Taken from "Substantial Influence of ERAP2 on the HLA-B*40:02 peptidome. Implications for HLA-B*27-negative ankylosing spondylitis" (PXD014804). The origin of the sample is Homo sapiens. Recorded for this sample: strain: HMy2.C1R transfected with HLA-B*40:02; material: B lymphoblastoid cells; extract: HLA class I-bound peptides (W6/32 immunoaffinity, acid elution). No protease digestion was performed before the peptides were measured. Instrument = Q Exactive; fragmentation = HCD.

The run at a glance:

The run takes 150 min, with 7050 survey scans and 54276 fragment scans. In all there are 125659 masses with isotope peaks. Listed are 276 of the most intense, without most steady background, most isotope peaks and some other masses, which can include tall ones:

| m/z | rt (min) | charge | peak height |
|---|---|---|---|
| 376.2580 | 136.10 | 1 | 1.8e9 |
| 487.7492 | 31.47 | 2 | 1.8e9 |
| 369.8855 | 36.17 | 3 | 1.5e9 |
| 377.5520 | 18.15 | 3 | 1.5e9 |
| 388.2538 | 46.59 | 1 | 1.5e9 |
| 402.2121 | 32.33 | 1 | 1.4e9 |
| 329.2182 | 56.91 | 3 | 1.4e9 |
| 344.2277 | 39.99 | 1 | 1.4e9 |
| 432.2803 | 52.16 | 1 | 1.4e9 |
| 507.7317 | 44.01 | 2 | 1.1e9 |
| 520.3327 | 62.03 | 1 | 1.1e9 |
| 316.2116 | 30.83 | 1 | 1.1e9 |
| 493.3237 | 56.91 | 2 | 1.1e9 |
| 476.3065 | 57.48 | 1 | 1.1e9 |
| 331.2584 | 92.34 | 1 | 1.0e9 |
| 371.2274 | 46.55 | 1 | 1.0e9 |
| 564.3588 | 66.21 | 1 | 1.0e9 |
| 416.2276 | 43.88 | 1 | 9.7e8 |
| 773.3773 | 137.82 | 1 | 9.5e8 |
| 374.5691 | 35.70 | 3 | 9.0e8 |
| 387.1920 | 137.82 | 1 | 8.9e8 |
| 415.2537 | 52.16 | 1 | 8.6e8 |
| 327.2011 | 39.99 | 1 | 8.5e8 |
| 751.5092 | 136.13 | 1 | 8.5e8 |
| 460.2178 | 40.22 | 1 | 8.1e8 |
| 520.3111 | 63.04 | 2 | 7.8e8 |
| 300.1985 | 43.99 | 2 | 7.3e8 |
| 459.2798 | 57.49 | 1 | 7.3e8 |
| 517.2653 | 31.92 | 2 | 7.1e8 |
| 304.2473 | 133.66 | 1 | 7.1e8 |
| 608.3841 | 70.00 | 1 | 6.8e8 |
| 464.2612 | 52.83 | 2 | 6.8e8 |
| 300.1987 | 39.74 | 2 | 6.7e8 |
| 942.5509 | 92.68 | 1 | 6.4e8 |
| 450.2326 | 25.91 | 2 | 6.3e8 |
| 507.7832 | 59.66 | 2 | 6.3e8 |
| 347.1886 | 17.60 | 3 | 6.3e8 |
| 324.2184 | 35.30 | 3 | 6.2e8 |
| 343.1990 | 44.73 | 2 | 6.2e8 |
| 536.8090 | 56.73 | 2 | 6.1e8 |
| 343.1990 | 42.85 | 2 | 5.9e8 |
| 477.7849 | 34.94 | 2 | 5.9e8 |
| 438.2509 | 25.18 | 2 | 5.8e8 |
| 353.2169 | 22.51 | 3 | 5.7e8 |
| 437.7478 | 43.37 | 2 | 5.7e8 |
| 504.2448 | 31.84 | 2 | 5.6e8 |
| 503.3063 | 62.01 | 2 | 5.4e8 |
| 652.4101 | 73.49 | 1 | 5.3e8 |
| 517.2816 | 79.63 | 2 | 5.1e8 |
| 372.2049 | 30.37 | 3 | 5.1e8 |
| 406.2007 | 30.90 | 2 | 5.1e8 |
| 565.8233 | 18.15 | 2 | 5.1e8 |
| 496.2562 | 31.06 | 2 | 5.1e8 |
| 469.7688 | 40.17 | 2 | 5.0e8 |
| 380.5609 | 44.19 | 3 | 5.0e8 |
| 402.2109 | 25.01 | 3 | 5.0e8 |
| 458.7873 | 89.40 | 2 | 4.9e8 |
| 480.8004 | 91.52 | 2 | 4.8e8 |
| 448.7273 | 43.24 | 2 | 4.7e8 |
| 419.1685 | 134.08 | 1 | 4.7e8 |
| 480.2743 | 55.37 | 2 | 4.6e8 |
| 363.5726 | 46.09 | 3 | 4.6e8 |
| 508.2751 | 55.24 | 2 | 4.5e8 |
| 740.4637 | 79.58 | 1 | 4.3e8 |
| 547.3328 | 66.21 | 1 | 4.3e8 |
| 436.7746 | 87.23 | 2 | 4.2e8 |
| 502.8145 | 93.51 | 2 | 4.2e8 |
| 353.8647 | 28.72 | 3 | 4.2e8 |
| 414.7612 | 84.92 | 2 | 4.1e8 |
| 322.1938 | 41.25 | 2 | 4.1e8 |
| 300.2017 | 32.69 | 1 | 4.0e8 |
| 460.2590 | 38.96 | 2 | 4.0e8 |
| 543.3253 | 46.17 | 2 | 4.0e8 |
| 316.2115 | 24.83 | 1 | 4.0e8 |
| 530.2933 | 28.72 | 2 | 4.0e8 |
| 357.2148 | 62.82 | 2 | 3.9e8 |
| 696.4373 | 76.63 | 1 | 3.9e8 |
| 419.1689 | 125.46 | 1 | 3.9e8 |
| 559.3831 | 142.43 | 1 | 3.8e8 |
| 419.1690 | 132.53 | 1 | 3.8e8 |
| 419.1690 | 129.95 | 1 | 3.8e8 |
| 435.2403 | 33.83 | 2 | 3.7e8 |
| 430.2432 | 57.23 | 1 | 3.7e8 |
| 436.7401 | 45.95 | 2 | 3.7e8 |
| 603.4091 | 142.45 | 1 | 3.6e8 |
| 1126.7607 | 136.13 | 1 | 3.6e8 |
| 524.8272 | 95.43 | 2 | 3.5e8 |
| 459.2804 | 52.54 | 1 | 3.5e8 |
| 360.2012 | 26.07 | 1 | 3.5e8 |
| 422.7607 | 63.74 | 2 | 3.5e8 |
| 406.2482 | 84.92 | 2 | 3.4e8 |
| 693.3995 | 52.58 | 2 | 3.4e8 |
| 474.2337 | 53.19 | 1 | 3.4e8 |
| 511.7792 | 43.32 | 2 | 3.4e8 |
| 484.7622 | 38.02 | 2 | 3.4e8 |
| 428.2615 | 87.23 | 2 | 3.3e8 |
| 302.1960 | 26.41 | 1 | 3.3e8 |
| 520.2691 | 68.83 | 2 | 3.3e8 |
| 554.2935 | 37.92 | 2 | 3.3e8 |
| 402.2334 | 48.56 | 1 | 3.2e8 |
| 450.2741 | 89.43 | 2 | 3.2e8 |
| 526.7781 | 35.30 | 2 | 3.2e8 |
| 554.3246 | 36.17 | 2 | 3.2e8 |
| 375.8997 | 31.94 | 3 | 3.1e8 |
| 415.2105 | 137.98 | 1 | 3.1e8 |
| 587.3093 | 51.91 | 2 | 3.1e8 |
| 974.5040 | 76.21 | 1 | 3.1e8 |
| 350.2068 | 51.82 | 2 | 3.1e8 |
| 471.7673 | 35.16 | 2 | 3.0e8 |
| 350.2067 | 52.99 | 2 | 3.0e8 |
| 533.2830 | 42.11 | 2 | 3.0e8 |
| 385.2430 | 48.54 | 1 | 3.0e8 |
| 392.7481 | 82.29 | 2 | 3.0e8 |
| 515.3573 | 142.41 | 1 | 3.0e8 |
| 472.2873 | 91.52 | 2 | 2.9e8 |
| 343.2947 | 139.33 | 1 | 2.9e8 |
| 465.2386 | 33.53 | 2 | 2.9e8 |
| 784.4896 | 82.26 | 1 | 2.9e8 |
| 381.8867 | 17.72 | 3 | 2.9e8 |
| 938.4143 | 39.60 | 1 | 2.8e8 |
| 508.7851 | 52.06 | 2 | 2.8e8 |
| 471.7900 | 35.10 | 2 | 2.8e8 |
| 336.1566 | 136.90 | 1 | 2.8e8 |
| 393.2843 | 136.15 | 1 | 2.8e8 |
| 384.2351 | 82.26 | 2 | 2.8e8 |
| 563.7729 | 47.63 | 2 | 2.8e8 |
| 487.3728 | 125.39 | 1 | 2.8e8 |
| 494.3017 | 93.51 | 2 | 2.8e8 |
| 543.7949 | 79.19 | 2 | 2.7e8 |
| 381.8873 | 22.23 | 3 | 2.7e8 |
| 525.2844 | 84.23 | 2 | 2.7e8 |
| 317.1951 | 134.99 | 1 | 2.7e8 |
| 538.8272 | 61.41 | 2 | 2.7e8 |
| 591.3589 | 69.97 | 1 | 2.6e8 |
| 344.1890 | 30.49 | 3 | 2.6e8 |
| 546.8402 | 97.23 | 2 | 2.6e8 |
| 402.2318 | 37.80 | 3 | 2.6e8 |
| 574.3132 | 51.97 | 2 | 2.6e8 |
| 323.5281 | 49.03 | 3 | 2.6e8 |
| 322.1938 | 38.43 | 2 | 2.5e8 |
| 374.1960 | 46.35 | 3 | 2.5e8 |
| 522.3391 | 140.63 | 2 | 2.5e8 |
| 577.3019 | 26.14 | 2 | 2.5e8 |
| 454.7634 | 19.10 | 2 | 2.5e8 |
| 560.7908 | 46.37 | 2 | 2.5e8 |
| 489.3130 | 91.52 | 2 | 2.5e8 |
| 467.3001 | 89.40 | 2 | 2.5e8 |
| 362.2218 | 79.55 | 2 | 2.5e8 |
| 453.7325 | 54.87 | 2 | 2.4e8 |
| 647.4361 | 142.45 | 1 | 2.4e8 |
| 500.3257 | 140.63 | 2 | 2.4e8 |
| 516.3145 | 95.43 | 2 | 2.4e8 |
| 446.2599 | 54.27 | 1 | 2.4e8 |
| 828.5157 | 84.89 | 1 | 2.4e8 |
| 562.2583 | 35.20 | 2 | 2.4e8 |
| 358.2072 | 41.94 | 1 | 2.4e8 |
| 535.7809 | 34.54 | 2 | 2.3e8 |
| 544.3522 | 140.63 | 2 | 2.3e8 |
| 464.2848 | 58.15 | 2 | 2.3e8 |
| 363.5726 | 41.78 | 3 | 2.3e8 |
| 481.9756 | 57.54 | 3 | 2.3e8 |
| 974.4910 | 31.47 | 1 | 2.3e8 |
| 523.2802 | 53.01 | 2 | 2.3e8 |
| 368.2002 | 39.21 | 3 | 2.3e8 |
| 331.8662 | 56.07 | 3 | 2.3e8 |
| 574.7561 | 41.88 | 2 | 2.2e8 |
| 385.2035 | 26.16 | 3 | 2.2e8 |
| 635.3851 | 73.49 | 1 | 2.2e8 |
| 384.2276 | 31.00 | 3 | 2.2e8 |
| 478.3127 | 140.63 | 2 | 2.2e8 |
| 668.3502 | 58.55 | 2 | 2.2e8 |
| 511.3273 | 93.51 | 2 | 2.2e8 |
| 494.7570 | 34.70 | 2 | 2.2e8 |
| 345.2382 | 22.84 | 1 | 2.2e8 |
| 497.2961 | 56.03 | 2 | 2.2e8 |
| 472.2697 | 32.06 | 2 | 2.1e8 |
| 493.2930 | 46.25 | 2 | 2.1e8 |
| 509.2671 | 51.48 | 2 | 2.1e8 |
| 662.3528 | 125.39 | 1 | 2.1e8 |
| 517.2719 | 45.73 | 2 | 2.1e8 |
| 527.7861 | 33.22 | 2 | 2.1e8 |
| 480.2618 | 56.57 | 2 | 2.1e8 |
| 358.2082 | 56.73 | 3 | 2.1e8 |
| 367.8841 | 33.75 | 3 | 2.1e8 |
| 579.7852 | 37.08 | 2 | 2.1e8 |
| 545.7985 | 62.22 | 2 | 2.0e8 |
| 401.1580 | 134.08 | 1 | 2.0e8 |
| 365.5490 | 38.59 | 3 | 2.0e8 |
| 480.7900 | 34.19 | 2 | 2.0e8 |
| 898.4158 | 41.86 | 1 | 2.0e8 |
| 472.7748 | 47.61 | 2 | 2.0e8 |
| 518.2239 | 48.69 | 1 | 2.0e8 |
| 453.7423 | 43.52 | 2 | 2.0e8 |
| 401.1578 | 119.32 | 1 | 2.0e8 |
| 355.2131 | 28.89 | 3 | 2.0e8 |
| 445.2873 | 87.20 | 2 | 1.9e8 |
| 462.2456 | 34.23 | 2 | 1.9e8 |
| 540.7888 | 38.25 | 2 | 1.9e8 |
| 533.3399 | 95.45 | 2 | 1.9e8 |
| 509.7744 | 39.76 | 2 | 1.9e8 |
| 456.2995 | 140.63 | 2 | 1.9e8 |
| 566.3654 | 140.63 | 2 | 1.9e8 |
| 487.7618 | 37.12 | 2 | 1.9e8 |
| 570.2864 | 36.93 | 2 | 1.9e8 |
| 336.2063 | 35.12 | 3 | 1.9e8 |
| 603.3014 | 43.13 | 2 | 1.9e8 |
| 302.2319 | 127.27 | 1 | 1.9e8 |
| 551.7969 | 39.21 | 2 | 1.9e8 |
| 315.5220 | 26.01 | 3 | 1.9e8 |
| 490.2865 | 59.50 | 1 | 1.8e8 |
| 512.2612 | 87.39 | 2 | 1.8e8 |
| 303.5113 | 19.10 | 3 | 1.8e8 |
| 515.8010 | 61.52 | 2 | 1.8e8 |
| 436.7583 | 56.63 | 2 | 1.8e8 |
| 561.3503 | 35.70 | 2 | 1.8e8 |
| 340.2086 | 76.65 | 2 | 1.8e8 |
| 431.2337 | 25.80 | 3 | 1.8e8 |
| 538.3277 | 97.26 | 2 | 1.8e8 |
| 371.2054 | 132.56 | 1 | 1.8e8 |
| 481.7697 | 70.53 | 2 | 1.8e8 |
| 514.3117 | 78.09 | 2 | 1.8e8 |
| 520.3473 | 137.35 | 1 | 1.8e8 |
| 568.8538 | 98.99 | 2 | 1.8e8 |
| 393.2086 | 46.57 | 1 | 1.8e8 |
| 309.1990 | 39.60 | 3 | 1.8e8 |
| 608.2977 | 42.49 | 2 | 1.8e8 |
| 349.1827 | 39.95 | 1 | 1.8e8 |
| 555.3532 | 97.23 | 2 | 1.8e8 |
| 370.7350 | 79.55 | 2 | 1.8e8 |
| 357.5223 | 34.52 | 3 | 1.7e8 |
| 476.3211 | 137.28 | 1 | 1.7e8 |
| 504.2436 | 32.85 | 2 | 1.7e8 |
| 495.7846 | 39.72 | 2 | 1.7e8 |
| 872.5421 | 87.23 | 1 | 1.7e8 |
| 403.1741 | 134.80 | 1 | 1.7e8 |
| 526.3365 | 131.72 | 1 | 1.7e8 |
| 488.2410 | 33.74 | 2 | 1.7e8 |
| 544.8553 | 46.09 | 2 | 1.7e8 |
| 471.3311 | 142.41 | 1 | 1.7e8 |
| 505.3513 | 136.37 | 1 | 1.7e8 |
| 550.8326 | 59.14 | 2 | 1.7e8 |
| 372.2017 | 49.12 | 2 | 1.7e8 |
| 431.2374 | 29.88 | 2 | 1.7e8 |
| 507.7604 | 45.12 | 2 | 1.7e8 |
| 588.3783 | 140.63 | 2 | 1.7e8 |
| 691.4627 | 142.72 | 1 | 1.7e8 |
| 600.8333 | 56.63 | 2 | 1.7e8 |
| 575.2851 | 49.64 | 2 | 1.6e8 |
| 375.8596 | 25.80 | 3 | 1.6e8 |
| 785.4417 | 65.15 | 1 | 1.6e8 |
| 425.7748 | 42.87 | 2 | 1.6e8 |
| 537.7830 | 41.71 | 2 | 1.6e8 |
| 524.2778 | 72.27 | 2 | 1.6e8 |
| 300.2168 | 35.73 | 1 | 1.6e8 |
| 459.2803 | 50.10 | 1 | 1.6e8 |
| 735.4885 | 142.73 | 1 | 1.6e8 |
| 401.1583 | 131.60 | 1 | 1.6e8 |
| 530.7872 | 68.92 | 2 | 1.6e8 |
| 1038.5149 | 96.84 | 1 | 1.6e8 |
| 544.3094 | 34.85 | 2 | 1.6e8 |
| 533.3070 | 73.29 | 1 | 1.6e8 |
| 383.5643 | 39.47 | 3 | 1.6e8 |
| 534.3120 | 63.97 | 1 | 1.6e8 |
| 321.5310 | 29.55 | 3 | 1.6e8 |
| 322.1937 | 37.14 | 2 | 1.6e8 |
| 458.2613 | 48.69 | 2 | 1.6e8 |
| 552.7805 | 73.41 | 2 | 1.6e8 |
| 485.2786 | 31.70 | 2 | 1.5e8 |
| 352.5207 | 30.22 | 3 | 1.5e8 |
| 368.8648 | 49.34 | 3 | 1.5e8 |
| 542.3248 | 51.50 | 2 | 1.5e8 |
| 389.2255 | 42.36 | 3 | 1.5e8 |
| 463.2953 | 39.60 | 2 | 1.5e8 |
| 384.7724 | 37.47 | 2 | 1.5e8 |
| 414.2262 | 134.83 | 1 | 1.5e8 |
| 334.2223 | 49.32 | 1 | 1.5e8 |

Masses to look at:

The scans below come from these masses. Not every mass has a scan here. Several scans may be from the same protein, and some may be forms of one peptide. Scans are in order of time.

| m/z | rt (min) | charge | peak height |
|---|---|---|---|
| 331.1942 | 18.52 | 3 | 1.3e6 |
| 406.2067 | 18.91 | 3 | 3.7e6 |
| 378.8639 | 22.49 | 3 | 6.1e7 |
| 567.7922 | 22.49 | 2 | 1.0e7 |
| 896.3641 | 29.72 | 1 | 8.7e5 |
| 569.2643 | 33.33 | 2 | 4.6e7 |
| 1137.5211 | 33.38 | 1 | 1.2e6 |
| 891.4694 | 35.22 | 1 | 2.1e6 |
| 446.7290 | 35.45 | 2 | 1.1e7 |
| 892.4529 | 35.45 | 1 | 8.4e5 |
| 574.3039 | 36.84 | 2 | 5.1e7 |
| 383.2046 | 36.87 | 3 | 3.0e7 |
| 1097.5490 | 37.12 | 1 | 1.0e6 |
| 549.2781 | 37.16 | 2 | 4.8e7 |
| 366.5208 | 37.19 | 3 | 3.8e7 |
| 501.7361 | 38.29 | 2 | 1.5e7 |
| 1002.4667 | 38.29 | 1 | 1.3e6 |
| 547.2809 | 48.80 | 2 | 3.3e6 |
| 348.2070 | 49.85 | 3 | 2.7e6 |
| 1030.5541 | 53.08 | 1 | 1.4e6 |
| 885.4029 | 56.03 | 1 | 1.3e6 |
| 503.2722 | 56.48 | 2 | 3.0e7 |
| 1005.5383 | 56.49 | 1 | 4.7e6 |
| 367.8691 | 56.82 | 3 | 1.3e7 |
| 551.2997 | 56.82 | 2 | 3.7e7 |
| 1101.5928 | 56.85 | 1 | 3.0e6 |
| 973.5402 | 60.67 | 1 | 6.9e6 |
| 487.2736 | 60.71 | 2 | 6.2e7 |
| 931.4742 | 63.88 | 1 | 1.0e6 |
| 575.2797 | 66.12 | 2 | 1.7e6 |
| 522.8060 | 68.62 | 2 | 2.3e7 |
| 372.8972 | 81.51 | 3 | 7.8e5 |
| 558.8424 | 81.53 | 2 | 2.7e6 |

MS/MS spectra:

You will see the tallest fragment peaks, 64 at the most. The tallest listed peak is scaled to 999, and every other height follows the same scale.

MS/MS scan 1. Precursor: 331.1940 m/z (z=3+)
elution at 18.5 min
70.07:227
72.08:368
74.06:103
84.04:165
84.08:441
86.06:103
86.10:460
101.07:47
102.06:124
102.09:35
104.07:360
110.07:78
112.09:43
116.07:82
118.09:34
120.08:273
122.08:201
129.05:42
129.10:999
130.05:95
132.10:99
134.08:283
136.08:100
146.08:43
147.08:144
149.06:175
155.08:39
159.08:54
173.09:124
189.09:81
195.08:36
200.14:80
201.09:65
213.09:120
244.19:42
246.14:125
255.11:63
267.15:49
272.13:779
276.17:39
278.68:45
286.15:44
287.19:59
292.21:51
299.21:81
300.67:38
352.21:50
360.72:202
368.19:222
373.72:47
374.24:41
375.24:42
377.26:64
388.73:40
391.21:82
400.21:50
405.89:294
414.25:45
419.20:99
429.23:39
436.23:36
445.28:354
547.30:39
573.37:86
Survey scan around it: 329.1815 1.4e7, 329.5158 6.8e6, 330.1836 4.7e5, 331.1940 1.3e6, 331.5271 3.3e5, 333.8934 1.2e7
Fragment annotation: Imm-V at 72.08 | Imm-Q-NH3 at 84.04 | Imm-K-NH3 at 84.08 | Imm-Q at 101.07 | Imm-R-NH3 at 112.09 | Imm-F at 120.08 | y1-NH3 at 130.05 | y1 at 147.08 | y2 at 246.14 | b2-NH3 at 255.11 | b2 at 272.13 | y5-NH3++ at 278.68 | y5++ at 287.19 | int(AKV) at 299.21 | b5-H2O++ at 300.67 | y6-NH3++ at 352.21 | y6++ at 360.72 | b6++ at 373.72 | y3 at 374.24 | a3 at 391.21 | b7-H2O++ at 414.25 | b3 at 419.20 | y4 at 445.28 | b4 at 547.30 | y5 at 573.37
Call: RDFKAKVQ
Match confidence: firm, 99%

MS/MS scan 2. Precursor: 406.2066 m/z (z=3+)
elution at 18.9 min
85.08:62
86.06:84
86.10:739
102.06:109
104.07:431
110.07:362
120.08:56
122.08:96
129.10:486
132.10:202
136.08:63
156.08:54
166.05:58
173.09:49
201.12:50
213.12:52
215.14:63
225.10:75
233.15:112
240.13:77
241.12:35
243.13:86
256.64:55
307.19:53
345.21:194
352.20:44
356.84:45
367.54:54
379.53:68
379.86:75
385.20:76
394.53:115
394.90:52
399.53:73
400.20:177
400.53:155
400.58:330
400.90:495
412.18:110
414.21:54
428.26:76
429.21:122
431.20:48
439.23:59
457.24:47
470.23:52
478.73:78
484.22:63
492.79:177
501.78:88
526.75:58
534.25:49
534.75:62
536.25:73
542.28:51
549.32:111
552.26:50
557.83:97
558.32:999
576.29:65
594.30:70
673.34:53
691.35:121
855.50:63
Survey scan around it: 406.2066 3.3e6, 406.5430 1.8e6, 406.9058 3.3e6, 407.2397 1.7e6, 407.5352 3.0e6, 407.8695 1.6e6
Fragment annotation: Imm-L/I at 86.10 | Imm-E at 102.06 | Imm-H at 110.07 | y1 at 132.10 | y2-H2O at 215.14 | y2 at 233.15 | b2-H2O at 240.13 | b2-NH3 at 241.12 | y3-H2O at 352.20 | precursor-H2O+++ at 400.20 | precursor-NH3+++ at 400.53 | b4-NH3 at 412.18 | y8-H2O++ at 414.21 | b4 at 429.21 | y4-H2O at 439.23 | y4 at 457.24 | b9-NH3++ at 484.22 | b10-H2O++ at 534.25 | b10-NH3++ at 534.75 | y10-NH3++ at 536.25 | y5-H2O at 576.29 | y5 at 594.30 | y6-H2O at 673.34 | y6 at 691.35
Call: KENGPPHSHTL
Match confidence: firm, 99%

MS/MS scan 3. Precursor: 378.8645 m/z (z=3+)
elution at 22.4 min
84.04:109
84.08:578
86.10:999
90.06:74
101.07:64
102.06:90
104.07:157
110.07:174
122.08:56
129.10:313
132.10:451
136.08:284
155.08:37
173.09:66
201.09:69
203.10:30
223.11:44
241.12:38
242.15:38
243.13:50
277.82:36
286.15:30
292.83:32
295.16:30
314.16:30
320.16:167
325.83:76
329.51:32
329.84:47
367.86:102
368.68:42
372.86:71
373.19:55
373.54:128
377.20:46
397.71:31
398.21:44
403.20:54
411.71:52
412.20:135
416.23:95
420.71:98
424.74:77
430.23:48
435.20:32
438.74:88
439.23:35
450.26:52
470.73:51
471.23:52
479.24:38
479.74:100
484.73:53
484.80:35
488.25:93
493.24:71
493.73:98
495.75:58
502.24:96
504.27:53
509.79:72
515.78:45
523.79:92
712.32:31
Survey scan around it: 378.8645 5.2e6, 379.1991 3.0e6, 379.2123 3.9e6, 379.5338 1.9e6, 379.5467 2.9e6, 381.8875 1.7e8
Fragment annotation: Imm-E-H2O at 84.04 | Imm-K-NH3 at 84.08 | Imm-L/I at 86.10 | Imm-E at 102.06 | Imm-H at 110.07 | y1 at 132.10 | Imm-Y at 136.08 | b2-NH3 at 241.12 | y2 at 295.16 | b6-NH3++ at 368.68 | precursor-H2O+++ at 372.86 | precursor-NH3+++ at 373.19 | b6++ at 377.20 | b7-H2O++ at 411.71 | b7-NH3++ at 412.20 | b7++ at 420.71 | b8-H2O++ at 493.24 | b8-NH3++ at 493.73 | b8++ at 502.24
Call: KEKETHSYL
Match confidence: firm, 98%

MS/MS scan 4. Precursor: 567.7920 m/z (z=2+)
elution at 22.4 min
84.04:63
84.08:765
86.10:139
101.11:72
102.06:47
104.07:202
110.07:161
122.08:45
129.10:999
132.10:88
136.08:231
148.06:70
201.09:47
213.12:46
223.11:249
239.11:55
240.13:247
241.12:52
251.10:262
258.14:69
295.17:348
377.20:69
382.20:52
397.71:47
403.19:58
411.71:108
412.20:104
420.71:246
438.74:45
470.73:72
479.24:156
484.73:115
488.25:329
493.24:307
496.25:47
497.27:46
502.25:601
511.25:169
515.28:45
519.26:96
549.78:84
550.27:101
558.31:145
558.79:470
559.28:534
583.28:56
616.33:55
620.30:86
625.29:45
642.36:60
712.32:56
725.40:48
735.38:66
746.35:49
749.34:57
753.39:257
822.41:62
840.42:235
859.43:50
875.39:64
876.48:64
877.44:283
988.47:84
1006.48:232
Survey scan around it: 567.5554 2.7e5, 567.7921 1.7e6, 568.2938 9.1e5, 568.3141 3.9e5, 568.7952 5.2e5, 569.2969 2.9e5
Same neutral mass as scan 3, in a different charge state and at about the same time. The peaks in common include that scan's b6++, b7++, b8++, y1 and y2.
Fragment annotation: Imm-E-H2O at 84.04 | Imm-K-NH3 at 84.08 | Imm-L/I at 86.10 | a1 at 101.11 | Imm-E at 102.06 | Imm-H at 110.07 | y1 at 132.10 | Imm-Y at 136.08 | int(SY-CO) at 223.11 | int(TH) at 239.11 | b2-H2O at 240.13 | b2-NH3 at 241.12 | int(SY) at 251.10 | b2 at 258.14 | y2 at 295.17 | b6++ at 377.20 | y3 at 382.20 | b7-H2O++ at 411.71 | b7-NH3++ at 412.20 | b7++ at 420.71 | b8-H2O++ at 493.24 | int(KETH) at 496.25 | b4-H2O at 497.27 | b8++ at 502.25 | b4 at 515.28 | y4 at 519.26 | precursor-H2O++ at 558.79 | precursor-NH3++ at 559.28 | b5 at 616.33 | y5 at 620.30 | a6 at 725.40 | b6-H2O at 735.38 | y6 at 749.34 | b6 at 753.39 | b7-H2O at 822.41 | b7 at 840.42 | y7-H2O at 859.43 | y7 at 877.44 | y8-H2O at 988.47 | y8 at 1006.48
Call: KEKETHSYL
Match confidence: firm, 99%

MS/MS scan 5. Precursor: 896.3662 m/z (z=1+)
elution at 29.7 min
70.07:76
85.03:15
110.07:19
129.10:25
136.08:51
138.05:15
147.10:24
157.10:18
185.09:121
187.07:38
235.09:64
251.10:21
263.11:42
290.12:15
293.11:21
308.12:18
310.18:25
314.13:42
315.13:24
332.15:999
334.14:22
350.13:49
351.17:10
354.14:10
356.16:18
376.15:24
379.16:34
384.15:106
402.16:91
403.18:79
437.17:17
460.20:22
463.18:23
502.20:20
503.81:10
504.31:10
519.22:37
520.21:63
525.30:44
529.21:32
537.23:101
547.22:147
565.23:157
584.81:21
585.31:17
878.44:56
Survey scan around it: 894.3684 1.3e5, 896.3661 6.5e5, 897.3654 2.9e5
Fragment annotation: Imm-P at 70.07 | Imm-Y at 136.08 | int(PS-CO) at 157.10 | int(PS) at 185.09 | b2 at 187.07 | y2 at 235.09 | int(YS) at 251.10 | int(YSG-H2O) at 290.12 | int(EY) at 293.11 | int(YSG) at 308.12 | y3-H2O at 314.13 | y3 at 332.15 | b3 at 350.13 | int(YSGA) at 379.16 | y4 at 403.18 | b4 at 437.17 | y5 at 460.20 | a6 at 537.23 | b6-H2O at 547.22 | b6 at 565.23
Call: GEYSGAPSE
Match confidence: firm, 99%

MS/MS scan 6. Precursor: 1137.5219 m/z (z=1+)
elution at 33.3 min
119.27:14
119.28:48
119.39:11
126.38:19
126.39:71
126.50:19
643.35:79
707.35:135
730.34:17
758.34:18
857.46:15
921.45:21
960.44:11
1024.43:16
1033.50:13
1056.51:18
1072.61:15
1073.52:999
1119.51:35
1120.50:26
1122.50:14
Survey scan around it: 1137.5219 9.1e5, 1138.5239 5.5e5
Fragment annotation: y6-CH4SO at 643.35 | y6 at 707.35 | a7 at 730.34 | b7 at 758.34 | y8 at 921.45 | precursor-CH4SO at 1073.52 | precursor-H2O at 1119.51 | precursor-NH3 at 1120.50
Call: SEVDGNRM[Oxidation]TL
Match confidence: good, 90%

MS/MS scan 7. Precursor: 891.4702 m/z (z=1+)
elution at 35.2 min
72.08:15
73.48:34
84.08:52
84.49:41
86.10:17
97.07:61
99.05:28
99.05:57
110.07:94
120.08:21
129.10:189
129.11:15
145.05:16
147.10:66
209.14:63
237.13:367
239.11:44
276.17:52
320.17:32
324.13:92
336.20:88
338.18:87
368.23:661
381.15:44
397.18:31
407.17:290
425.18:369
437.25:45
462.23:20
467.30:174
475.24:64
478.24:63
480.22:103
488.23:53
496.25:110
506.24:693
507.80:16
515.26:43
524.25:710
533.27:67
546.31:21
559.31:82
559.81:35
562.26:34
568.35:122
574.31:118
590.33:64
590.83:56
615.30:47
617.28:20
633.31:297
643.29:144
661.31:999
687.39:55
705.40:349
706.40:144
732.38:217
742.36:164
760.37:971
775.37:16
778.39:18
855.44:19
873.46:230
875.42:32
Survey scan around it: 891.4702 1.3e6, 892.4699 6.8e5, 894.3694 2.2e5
Fragment annotation: Imm-V at 72.08 | Imm-L/I at 86.10 | Imm-H at 110.07 | int(VH-CO) at 209.14 | int(VH) at 237.13 | int(HT) at 239.11 | int(HTV-H2O) at 320.17 | b3 at 324.13 | int(VHV) at 336.20 | int(HTV) at 338.18 | y3 at 368.23 | a4 at 397.18 | b4-H2O at 407.17 | b4 at 425.18 | int(TVHV) at 437.25 | y4 at 467.30 | int(HTVH) at 475.24 | a5 at 496.25 | b5-H2O at 506.24 | b5 at 524.25 | y5 at 568.35 | a6 at 633.31 | b6-H2O at 643.29 | b6 at 661.31 | y6-H2O at 687.39 | y6 at 705.40 | a7 at 732.38 | b7-H2O at 742.36 | b7 at 760.37 | precursor-H2O at 873.46
Call: ADHTVHVL
Match confidence: firm, 99%

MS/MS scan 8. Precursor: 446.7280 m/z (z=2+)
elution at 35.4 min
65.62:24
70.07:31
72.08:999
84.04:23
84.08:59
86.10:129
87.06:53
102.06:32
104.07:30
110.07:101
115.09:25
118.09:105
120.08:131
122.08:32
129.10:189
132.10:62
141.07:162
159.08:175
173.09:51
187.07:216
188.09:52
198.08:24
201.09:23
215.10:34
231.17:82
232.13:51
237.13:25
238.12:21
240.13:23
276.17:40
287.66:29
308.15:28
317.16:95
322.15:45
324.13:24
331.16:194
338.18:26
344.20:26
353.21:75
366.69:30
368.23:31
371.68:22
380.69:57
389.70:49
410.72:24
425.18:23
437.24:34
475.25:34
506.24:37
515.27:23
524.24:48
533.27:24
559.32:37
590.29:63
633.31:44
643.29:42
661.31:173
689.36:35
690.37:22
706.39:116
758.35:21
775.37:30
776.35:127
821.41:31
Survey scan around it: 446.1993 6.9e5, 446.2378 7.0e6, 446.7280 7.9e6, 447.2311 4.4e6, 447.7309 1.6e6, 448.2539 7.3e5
Fragment annotation: Imm-V at 72.08 | Imm-Q-NH3 at 84.04 | Imm-K-NH3 at 84.08 | Imm-N at 87.06 | y1 at 118.09 | Imm-F at 120.08 | a2 at 159.08 | b2 at 187.07 | y2-NH3 at 215.10 | y2 at 232.13 | int(FK) at 276.17 | b5-H2O at 515.27 | b5 at 533.27 | y5 at 559.32 | y6-NH3 at 689.36 | y6 at 706.39 | b7-NH3 at 758.35 | b7 at 775.37 | y7 at 821.41
Call: ADFKAQNV
Match confidence: firm, 99%
Probably mixed in: ADHTVHVL [z=2] - y1 at 132.10 | y2 at 231.17 | b3 at 324.13 | y3 at 368.23 | b4 at 425.18 | b6 at 661.31

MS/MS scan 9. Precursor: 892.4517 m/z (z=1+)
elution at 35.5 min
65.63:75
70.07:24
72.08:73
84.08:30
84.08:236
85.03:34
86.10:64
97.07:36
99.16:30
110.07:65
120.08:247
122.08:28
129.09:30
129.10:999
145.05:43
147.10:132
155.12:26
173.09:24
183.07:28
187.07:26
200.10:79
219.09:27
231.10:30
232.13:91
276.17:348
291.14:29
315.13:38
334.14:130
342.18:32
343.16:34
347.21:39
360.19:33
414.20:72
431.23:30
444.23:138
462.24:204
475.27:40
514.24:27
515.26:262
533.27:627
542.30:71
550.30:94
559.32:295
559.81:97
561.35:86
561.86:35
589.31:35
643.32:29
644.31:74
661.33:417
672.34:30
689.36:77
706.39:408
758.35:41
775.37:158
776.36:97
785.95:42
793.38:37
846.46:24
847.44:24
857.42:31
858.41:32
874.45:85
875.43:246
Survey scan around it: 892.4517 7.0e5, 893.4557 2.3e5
The same neutral mass as scan 8, in a different charge state and at about the same time. Shared peaks include scan 8's b2, b5, b7, y2, y5 and y6.
Fragment annotation: Imm-V at 72.08 | Imm-K-NH3 at 84.08 | Imm-F at 120.08 | b2 at 187.07 | int(AQ) at 200.10 | y2 at 232.13 | int(FK) at 276.17 | b3 at 334.14 | y3-H2O at 342.18 | int(FKA) at 347.21 | y3 at 360.19 | y4-NH3 at 414.20 | y4 at 431.23 | b4-H2O at 444.23 | b4 at 462.24 | b5-H2O at 515.26 | b5 at 533.27 | y5-NH3 at 542.30 | y5 at 559.32 | b6-H2O at 643.32 | b6-NH3 at 644.31 | b6 at 661.33 | y6-NH3 at 689.36 | y6 at 706.39 | b7-NH3 at 758.35 | b7 at 775.37 | precursor-H2O at 874.45 | precursor-NH3 at 875.43
Call: ADFKAQNV
Match confidence: firm, 99%

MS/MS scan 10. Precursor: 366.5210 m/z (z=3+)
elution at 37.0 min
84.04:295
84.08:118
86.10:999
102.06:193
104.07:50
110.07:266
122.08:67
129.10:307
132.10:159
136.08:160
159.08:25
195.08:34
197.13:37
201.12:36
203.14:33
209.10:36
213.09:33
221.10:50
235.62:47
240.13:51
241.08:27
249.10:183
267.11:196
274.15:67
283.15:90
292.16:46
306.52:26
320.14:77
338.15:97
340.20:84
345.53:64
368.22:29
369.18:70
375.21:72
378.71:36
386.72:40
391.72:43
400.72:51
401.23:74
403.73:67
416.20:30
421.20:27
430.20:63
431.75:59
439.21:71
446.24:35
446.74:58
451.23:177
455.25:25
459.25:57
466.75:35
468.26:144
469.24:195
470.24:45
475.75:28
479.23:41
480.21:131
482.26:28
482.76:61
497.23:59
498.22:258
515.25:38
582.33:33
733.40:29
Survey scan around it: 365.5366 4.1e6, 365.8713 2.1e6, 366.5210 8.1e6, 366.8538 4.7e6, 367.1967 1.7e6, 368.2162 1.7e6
Fragment annotation: Imm-E-H2O at 84.04 | Imm-K-NH3 at 84.08 | Imm-L/I at 86.10 | a1 at 102.06 | Imm-H at 110.07 | y1 at 132.10 | y2 at 203.14 | int(HA) at 209.10 | b2-H2O at 241.08 | int(EH-H2O) at 249.10 | int(EH) at 267.11 | int(EHA-H2O) at 320.14 | int(EHA) at 338.15 | y3 at 340.20 | b3-H2O at 369.18 | b7-H2O++ at 439.21 | y4-H2O at 451.23 | y4 at 469.24 | y8-H2O++ at 475.75 | b4-H2O at 498.22 | y5 at 582.33
Call: EEKEIEHAL
Match confidence: firm, 99%

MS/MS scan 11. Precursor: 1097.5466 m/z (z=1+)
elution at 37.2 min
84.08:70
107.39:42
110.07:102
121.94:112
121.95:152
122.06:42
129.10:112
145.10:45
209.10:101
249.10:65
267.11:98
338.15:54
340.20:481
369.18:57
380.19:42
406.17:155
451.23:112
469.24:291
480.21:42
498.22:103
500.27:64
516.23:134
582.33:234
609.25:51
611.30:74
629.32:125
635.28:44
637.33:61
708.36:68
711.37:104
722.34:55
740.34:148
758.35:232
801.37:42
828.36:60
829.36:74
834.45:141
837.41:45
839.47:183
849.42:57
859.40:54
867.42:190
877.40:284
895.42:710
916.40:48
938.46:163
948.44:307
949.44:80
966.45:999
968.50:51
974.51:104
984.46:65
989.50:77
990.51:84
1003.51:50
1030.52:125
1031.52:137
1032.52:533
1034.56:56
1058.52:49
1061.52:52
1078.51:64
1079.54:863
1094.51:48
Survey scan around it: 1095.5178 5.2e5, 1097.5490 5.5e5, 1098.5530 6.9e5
The same neutral mass as scan 10, in a different charge state and at about the same time. The peaks in common include that scan's y3, y4 and y5.
Fragment annotation: Imm-K-NH3 at 84.08 | Imm-H at 110.07 | int(HA) at 209.10 | int(EH-H2O) at 249.10 | int(EH) at 267.11 | int(EHA) at 338.15 | y3 at 340.20 | int(IEH) at 380.19 | y4-H2O at 451.23 | y4 at 469.24 | b4-H2O at 498.22 | int(EKEI) at 500.27 | b4 at 516.23 | y5 at 582.33 | b5-H2O at 611.30 | b5 at 629.32 | y6 at 711.37 | b6-H2O at 740.34 | b6 at 758.35 | y7 at 839.47 | a7 at 867.42 | b7-H2O at 877.40 | b7 at 895.42 | a8 at 938.46 | b8-H2O at 948.44 | b8-NH3 at 949.44 | b8 at 966.45 | y8 at 968.50 | precursor-H2O at 1079.54
Call: EEKEIEHAL
Match confidence: firm, 99%

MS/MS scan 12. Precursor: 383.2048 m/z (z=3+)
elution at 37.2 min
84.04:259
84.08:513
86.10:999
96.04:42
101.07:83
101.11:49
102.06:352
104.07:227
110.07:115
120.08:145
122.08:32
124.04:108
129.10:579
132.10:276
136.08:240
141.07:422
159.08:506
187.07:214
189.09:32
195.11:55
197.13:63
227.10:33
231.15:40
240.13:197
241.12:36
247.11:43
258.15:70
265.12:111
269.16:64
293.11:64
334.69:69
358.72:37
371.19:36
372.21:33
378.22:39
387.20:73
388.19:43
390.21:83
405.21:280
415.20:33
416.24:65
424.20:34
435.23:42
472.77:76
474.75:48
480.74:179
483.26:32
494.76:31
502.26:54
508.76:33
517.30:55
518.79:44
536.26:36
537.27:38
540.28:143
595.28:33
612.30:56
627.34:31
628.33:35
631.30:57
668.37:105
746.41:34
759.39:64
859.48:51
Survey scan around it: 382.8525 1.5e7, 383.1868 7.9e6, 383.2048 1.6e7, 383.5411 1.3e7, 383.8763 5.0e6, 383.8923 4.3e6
Fragment annotation: Imm-E-H2O at 84.04 | Imm-K-NH3 at 84.08 | Imm-L/I at 86.10 | Imm-Q at 101.07 | a1 at 101.11 | Imm-E at 102.06 | Imm-F at 120.08 | y1 at 132.10 | b2-H2O at 240.13 | b2-NH3 at 241.12 | b2 at 258.15 | y3-H2O at 371.19 | y6++ at 372.21 | b3-H2O at 387.20 | b3-NH3 at 388.19 | b3 at 405.21 | b7-H2O++ at 435.23 | int(PEKQ) at 483.26 | b4 at 502.26 | b8++ at 508.76 | y4 at 517.30 | int(PEKQE) at 612.30 | y5-H2O at 628.33 | b5 at 631.30 | b6 at 759.39
Call: KEFPEKQEL
Match confidence: firm, 99%

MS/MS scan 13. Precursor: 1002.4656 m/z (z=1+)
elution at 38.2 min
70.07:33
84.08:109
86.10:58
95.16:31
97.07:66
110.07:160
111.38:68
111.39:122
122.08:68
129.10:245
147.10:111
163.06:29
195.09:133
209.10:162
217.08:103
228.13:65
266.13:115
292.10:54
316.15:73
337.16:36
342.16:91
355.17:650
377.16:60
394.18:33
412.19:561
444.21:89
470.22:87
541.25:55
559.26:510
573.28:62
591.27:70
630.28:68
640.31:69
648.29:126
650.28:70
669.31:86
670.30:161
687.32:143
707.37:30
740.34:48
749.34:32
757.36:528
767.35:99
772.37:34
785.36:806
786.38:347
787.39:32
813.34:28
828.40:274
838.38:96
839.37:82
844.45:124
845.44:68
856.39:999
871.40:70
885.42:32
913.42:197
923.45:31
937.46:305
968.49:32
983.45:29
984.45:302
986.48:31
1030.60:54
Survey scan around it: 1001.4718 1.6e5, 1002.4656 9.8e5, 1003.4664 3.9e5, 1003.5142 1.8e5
Fragment annotation: Imm-H at 110.07 | int(GH) at 195.09 | int(HA) at 209.10 | b2 at 217.08 | int(VQ) at 228.13 | int(GHA) at 266.13 | b3 at 316.15 | y4-H2O at 337.16 | int(FGH) at 342.16 | y4 at 355.17 | y5 at 412.19 | b4 at 444.21 | int(QFGH) at 470.22 | y6 at 559.26 | b5 at 591.27 | b6-H2O at 630.28 | b6 at 648.29 | y7-NH3 at 670.30 | y7 at 687.32 | a7 at 757.36 | b7-H2O at 767.35 | b7 at 785.36 | a8 at 828.40 | b8-H2O at 838.38 | b8-NH3 at 839.37 | b8 at 856.39 | a9 at 885.42 | b9 at 913.42 | precursor-H2O at 984.45
Call: SEVQFGHAGA
Match confidence: firm, 99%

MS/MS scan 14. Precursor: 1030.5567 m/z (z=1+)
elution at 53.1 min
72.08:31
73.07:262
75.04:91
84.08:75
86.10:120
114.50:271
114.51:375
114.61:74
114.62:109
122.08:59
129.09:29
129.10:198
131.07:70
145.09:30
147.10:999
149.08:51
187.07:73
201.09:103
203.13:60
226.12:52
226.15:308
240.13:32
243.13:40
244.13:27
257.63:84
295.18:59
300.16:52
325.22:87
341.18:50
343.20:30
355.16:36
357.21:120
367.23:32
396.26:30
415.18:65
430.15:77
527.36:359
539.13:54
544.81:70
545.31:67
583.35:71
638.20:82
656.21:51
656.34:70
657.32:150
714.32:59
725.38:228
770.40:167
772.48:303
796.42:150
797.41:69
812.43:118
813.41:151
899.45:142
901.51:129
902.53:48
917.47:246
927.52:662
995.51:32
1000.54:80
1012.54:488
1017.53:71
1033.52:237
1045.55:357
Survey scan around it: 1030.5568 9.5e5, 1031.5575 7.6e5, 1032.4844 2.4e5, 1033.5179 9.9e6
Fragment annotation: Imm-V at 72.08 | Imm-L/I at 86.10 | b6 at 656.34 | y7 at 772.48 | b7 at 812.43 | b8 at 899.45 | y8 at 901.51 | precursor-H2O at 1012.54
Call: EELQGVRSL
Match confidence: good, 90%

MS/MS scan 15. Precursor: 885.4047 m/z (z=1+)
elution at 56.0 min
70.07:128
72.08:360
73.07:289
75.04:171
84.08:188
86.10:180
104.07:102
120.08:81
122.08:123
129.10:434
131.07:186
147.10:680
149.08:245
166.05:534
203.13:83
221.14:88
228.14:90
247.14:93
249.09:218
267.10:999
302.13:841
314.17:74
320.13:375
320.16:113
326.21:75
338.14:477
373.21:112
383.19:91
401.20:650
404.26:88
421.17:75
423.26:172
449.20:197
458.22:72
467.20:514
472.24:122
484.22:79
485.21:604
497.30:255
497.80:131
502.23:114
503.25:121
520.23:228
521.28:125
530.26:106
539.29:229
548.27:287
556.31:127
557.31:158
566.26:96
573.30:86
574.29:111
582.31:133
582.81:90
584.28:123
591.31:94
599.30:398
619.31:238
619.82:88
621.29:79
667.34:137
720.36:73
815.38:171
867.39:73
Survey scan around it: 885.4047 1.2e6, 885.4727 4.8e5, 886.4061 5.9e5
Fragment annotation: Imm-V at 72.08 | Imm-F at 120.08 | y1 at 166.05 | int(VF) at 247.14 | y2-H2O at 249.09 | y2 at 267.10 | b3 at 302.13 | int(DVV) at 314.17 | y3-H2O at 320.13 | int(FAT) at 320.16 | y3 at 338.14 | b4-H2O at 383.19 | b4 at 401.20 | y4-H2O at 467.20 | y4 at 485.21 | b5-H2O at 530.26 | b5 at 548.27 | y5-H2O at 566.26 | y5 at 584.28 | a6 at 591.31 | b6 at 619.31 | b7 at 720.36 | precursor-H2O at 867.39
Call: SDVVFATM[Oxidation]
Match confidence: firm, 99%

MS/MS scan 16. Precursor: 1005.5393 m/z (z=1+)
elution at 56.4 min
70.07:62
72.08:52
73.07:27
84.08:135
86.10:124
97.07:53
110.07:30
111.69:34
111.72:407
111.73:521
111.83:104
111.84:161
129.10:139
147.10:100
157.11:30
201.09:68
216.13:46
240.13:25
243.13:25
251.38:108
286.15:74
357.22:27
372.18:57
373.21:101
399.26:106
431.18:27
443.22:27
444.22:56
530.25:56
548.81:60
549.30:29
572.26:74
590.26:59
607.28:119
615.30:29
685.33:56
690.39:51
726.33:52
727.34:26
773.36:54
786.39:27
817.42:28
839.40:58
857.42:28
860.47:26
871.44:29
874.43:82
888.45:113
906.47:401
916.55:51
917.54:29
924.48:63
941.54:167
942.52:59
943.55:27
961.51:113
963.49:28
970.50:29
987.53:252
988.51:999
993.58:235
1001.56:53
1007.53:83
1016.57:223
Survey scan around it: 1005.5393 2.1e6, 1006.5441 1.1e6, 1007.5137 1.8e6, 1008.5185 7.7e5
Fragment annotation: Imm-P at 70.07 | Imm-V at 72.08 | Imm-L/I at 86.10 | b2 at 286.15 | y4 at 399.26 | b4 at 444.22 | b5-NH3 at 590.26 | b5 at 607.28 | b7 at 817.42 | b8-NH3 at 871.44 | b8 at 888.45 | precursor-H2O at 987.53 | precursor-NH3 at 988.51
Call: RETGYPLAV
Match confidence: firm, 99%

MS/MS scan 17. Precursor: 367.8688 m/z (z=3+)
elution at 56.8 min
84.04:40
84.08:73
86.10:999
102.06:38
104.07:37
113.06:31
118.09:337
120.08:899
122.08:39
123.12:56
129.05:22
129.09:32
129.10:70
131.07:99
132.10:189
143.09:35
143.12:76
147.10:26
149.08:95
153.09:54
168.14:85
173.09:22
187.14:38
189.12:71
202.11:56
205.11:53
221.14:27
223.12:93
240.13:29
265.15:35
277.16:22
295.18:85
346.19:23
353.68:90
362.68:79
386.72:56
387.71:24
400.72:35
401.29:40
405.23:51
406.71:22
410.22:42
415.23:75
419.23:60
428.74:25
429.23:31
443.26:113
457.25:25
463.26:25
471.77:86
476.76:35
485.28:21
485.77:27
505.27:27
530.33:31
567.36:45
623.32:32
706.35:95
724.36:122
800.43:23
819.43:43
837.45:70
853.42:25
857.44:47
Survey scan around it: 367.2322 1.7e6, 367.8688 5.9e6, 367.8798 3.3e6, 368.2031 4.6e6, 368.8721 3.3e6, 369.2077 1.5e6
Fragment annotation: Imm-E-H2O at 84.04 | Imm-K-NH3 at 84.08 | Imm-L/I at 86.10 | Imm-E at 102.06 | y1 at 118.09 | Imm-F at 120.08 | b2-H2O at 240.13 | y2 at 265.15 | b6-H2O++ at 353.68 | b6++ at 362.68 | b7-H2O++ at 410.22 | b7++ at 419.23 | b5 at 623.32 | b6-H2O at 706.35 | b6 at 724.36 | b7-H2O at 819.43 | b7 at 837.45
Call: KEHEVTIFV
Match confidence: firm, 99%

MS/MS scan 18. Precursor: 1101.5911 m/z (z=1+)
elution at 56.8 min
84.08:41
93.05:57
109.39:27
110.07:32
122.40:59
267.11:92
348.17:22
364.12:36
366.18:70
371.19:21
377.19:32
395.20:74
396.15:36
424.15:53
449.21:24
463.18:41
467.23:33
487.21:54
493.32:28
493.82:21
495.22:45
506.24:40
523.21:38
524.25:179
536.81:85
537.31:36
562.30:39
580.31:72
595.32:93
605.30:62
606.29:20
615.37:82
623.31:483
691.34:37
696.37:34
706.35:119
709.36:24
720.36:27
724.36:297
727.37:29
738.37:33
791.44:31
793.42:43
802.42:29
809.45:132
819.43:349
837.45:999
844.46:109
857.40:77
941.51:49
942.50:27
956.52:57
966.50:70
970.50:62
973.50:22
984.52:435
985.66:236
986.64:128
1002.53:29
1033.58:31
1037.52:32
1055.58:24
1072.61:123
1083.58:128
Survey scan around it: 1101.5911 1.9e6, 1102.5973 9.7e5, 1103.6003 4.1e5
Same neutral mass as scan 17, in a different charge state and at about the same time. Recurring here: that scan's b5, b6 and b7.
Fragment annotation: Imm-K-NH3 at 84.08 | Imm-H at 110.07 | int(EH) at 267.11 | int(HEV-H2O) at 348.17 | int(HEV) at 366.18 | b3 at 395.20 | int(EHE) at 396.15 | int(HEVT) at 467.23 | int(EHEV) at 495.22 | b4-H2O at 506.24 | b4 at 524.25 | a5 at 595.32 | b5-H2O at 605.30 | b5-NH3 at 606.29 | b5 at 623.31 | a6 at 696.37 | b6-H2O at 706.35 | b6 at 724.36 | a7 at 809.45 | b7-H2O at 819.43 | b7 at 837.45 | y7 at 844.46 | a8 at 956.52 | b8-H2O at 966.50 | y8 at 973.50 | b8 at 984.52 | precursor-H2O at 1083.58
Call: KEHEVTIFV
Match confidence: firm, 99%

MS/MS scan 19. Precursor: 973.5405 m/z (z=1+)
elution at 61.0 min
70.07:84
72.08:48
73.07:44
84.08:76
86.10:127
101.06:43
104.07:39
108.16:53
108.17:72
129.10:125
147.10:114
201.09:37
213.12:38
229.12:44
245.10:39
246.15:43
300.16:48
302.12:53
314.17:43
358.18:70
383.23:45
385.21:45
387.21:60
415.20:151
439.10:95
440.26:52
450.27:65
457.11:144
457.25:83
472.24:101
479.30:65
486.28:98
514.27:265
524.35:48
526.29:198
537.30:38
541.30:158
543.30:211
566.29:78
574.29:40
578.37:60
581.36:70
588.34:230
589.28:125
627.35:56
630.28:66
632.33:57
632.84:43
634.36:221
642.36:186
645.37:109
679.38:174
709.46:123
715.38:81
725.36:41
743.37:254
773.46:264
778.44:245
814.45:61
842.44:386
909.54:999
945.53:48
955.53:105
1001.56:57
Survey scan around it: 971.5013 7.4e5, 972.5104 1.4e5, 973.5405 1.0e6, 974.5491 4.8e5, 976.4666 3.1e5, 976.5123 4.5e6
Fragment annotation: Imm-P at 70.07 | Imm-V at 72.08 | Imm-K-NH3 at 84.08 | Imm-L/I at 86.10 | b2 at 201.09 | int(GPM[Oxidation]) at 302.12 | int(PM[Oxidation]I) at 358.18 | int(GPM[Oxidation]I) at 415.20 | int(PM[Oxidation]IV) at 457.25 | y5-CH4SO at 524.35 | b6-CH4SO at 566.29 | y6-CH4SO at 581.36 | y5 at 588.34 | y6 at 645.37 | b7-CH4SO at 679.38 | y7-CH4SO at 709.46 | a7 at 715.38 | b7-H2O at 725.36 | b7 at 743.37 | y7 at 773.46 | b8-CH4SO at 778.44 | a8 at 814.45 | b8 at 842.44 | precursor-CH4SO at 909.54 | precursor-H2O at 955.53
Call: AEKGPM[Oxidation]IVL
Match confidence: firm, 99%

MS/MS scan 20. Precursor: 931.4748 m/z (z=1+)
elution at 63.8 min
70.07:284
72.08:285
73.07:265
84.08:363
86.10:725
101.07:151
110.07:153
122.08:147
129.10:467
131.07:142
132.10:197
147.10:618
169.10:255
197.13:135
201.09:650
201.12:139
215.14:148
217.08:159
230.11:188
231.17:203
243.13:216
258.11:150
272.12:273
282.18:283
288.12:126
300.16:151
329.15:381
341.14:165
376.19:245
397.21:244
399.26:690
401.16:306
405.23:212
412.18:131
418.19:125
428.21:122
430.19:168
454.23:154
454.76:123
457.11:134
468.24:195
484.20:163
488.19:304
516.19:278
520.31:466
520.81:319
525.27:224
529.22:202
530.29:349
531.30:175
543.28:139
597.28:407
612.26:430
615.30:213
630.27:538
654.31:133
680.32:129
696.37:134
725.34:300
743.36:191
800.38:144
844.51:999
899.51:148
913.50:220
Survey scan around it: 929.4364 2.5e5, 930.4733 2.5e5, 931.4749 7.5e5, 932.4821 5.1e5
Fragment annotation: Imm-L/I at 86.10 | Imm-Q at 101.07 | y1 at 132.10 | b2 at 201.09 | b3 at 272.12 | int(AEQ) at 329.15 | b4 at 401.16 | int(AEQT) at 430.19 | b5 at 529.22 | b6-H2O at 612.26 | b6 at 630.27 | b7-H2O at 725.34 | b7 at 743.36 | b8 at 800.38
Call: AEAEQTLGL
Match confidence: good, 95%

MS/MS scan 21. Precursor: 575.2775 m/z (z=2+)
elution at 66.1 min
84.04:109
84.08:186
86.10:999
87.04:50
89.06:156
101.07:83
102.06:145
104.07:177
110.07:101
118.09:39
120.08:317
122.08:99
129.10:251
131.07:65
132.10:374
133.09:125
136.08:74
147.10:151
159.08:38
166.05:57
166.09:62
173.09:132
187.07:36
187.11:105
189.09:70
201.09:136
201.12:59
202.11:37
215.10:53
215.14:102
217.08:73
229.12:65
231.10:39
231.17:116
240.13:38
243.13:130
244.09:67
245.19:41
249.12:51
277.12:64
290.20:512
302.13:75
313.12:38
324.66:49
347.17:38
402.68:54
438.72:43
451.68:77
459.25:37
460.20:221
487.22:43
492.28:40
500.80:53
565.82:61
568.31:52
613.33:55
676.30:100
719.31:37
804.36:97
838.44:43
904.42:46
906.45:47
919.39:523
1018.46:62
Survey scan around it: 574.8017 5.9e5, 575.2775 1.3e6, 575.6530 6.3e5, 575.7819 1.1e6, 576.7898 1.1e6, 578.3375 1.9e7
Fragment annotation: Imm-E-H2O at 84.04 | Imm-L/I at 86.10 | Imm-Q at 101.07 | Imm-E at 102.06 | Imm-F at 120.08 | y1 at 132.10 | a2 at 173.09 | int(DV-CO) at 187.11 | b2 at 201.09 | int(DV) at 215.10 | y2 at 231.17 | int(QD) at 244.09 | b7++ at 402.68 | b8-NH3++ at 451.68 | b8++ at 460.20 | b6 at 676.30 | b7 at 804.36 | b8 at 919.39 | b9 at 1018.46
Call: AERDGFQDVL
Match confidence: good, 90%

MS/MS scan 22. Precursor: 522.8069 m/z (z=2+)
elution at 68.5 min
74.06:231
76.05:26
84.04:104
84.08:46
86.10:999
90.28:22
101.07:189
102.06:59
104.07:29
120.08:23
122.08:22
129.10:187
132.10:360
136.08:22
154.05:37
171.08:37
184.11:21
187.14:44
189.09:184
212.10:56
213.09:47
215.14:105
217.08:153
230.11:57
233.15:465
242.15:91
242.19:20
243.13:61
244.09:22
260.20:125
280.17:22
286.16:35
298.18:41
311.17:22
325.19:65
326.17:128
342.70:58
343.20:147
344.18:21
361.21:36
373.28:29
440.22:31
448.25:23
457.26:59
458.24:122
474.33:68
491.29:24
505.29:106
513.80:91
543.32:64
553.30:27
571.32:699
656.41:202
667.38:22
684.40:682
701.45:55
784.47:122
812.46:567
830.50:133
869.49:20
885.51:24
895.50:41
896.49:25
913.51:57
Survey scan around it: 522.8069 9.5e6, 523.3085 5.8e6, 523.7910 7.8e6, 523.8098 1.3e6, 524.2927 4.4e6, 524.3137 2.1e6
Fragment annotation: Imm-T at 74.06 | Imm-Q-NH3 at 84.04 | Imm-L/I at 86.10 | Imm-Q at 101.07 | y1 at 132.10 | int(QT-H2O) at 212.10 | y2-H2O at 215.14 | int(QT) at 230.11 | y2 at 233.15 | int(IQ) at 242.15 | b5++ at 286.16 | b6++ at 342.70 | y3-H2O at 343.20 | y3-NH3 at 344.18 | y3 at 361.21 | b8-H2O++ at 448.25 | b8++ at 457.26 | b4 at 458.24 | precursor-H2O++ at 513.80 | a5 at 543.32 | b5 at 571.32 | a6 at 656.41 | b6-NH3 at 667.38 | b6 at 684.40 | a7 at 784.47 | b7 at 812.46 | b8-H2O at 895.50 | b8-NH3 at 896.49 | b8 at 913.51
Call: RDSVLIQTL
Match confidence: good, 90%

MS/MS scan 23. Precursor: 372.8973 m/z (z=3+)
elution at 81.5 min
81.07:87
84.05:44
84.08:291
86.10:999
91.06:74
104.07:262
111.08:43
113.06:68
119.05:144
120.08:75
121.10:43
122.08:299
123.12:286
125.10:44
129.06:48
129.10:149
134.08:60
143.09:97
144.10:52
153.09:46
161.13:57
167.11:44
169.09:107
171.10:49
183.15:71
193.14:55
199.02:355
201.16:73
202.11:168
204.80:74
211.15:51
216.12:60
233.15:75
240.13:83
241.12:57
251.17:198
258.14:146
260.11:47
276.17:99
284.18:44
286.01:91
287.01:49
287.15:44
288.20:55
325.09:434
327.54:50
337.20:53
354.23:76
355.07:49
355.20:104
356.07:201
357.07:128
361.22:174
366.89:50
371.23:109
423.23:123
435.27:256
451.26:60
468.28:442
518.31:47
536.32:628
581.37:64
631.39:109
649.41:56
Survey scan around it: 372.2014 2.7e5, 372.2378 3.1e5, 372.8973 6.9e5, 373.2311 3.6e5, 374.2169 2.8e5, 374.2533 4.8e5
Fragment annotation: Imm-E-H2O at 84.05 | Imm-K-NH3 at 84.08 | Imm-L/I at 86.10 | Imm-F at 120.08 | b2-H2O at 240.13 | b2-NH3 at 241.12 | b2 at 258.14 | y2 at 288.20 | b3 at 355.20 | precursor-H2O+++ at 366.89 | y3 at 435.27 | b4-NH3 at 451.26 | b4 at 468.28 | y4-H2O at 518.31 | y4 at 536.32 | b5 at 581.37 | y5-H2O at 631.39 | y5 at 649.41
Call: KEPLLTFRL
Match confidence: firm, 99%

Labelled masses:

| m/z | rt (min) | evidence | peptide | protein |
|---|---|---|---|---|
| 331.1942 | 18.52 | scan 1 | RDFKAKVQ | ITCH |
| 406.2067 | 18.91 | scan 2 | KENGPPHSHTL | CDC6 |
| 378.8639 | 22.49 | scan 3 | KEKETHSYL | RASSF3 |
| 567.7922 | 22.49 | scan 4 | KEKETHSYL | RASSF3 |
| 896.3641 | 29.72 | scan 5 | GEYSGAPSE | ACLY |
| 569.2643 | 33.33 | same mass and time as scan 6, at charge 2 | SEVDGNRM[Oxidation]TL | CDC6 |
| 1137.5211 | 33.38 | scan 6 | SEVDGNRM[Oxidation]TL | CDC6 |
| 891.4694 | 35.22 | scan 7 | ADHTVHVL | ARHGAP11A (or a close relative) |
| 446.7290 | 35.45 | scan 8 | ADFKAQNV | KPNA3 |
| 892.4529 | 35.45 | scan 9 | ADFKAQNV | KPNA3 |
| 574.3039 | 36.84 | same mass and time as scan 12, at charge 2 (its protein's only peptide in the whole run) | KEFPEKQEL | ZER1 (rests on one peptide) |
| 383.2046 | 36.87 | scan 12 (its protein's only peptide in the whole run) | KEFPEKQEL | ZER1 (rests on one peptide) |
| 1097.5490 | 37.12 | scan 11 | EEKEIEHAL | CDC6 |
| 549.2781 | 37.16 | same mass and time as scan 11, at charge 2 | EEKEIEHAL | CDC6 |
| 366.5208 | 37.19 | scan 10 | EEKEIEHAL | CDC6 |
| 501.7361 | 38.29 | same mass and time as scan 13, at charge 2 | SEVQFGHAGA | ACLY |
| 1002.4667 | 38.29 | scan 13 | SEVQFGHAGA | ACLY |
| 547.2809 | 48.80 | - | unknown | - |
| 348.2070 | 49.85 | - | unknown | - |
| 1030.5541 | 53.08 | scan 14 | EELQGVRSL | PDCD11 |
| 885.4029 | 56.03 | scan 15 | SDVVFATM[Oxidation] | CDC45 |
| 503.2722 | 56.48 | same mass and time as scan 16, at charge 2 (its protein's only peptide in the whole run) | RETGYPLAV | USP5 (rests on one peptide) |
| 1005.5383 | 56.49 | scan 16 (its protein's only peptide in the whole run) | RETGYPLAV | USP5 (rests on one peptide) |
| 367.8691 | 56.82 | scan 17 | KEHEVTIFV | ACLY |
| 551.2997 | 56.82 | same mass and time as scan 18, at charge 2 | KEHEVTIFV | ACLY |
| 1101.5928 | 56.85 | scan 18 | KEHEVTIFV | ACLY |
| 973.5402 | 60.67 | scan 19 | AEKGPM[Oxidation]IVL | CDC6 |
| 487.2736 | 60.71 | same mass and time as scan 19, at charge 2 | AEKGPM[Oxidation]IVL | CDC6 |
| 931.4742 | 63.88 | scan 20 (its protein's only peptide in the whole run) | AEAEQTLGL | ADSL (rests on one peptide) |
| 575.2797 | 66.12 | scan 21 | AERDGFQDVL | PNPLA6 |
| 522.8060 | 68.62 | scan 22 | RDSVLIQTL | PDCD11 |
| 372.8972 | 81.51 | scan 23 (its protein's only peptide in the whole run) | KEPLLTFRL | RACGAP1 (rests on one peptide) |
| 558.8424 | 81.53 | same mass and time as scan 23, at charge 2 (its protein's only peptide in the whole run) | KEPLLTFRL | RACGAP1 (rests on one peptide) |

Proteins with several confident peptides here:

- Scans 2, 6, 10, 11 and 19: 4 peptides of Cell division control protein 6 homolog (CDC6, Q99741). These scans cover residues 81-91, 273-281, 439-448 and 537-545 of its 560 residues.
- Scans 5, 13, 17 and 18: 3 peptides of ATP-citrate synthase (ACLY, P53396). These scans cover residues 305-313, 369-377 and 754-763 of its 1101 residues.
- Scans 14 and 22: 2 peptides of Protein RRP5 homolog (PDCD11, Q14690). These scans cover residues 820-828 and 832-840 of its 1871 residues.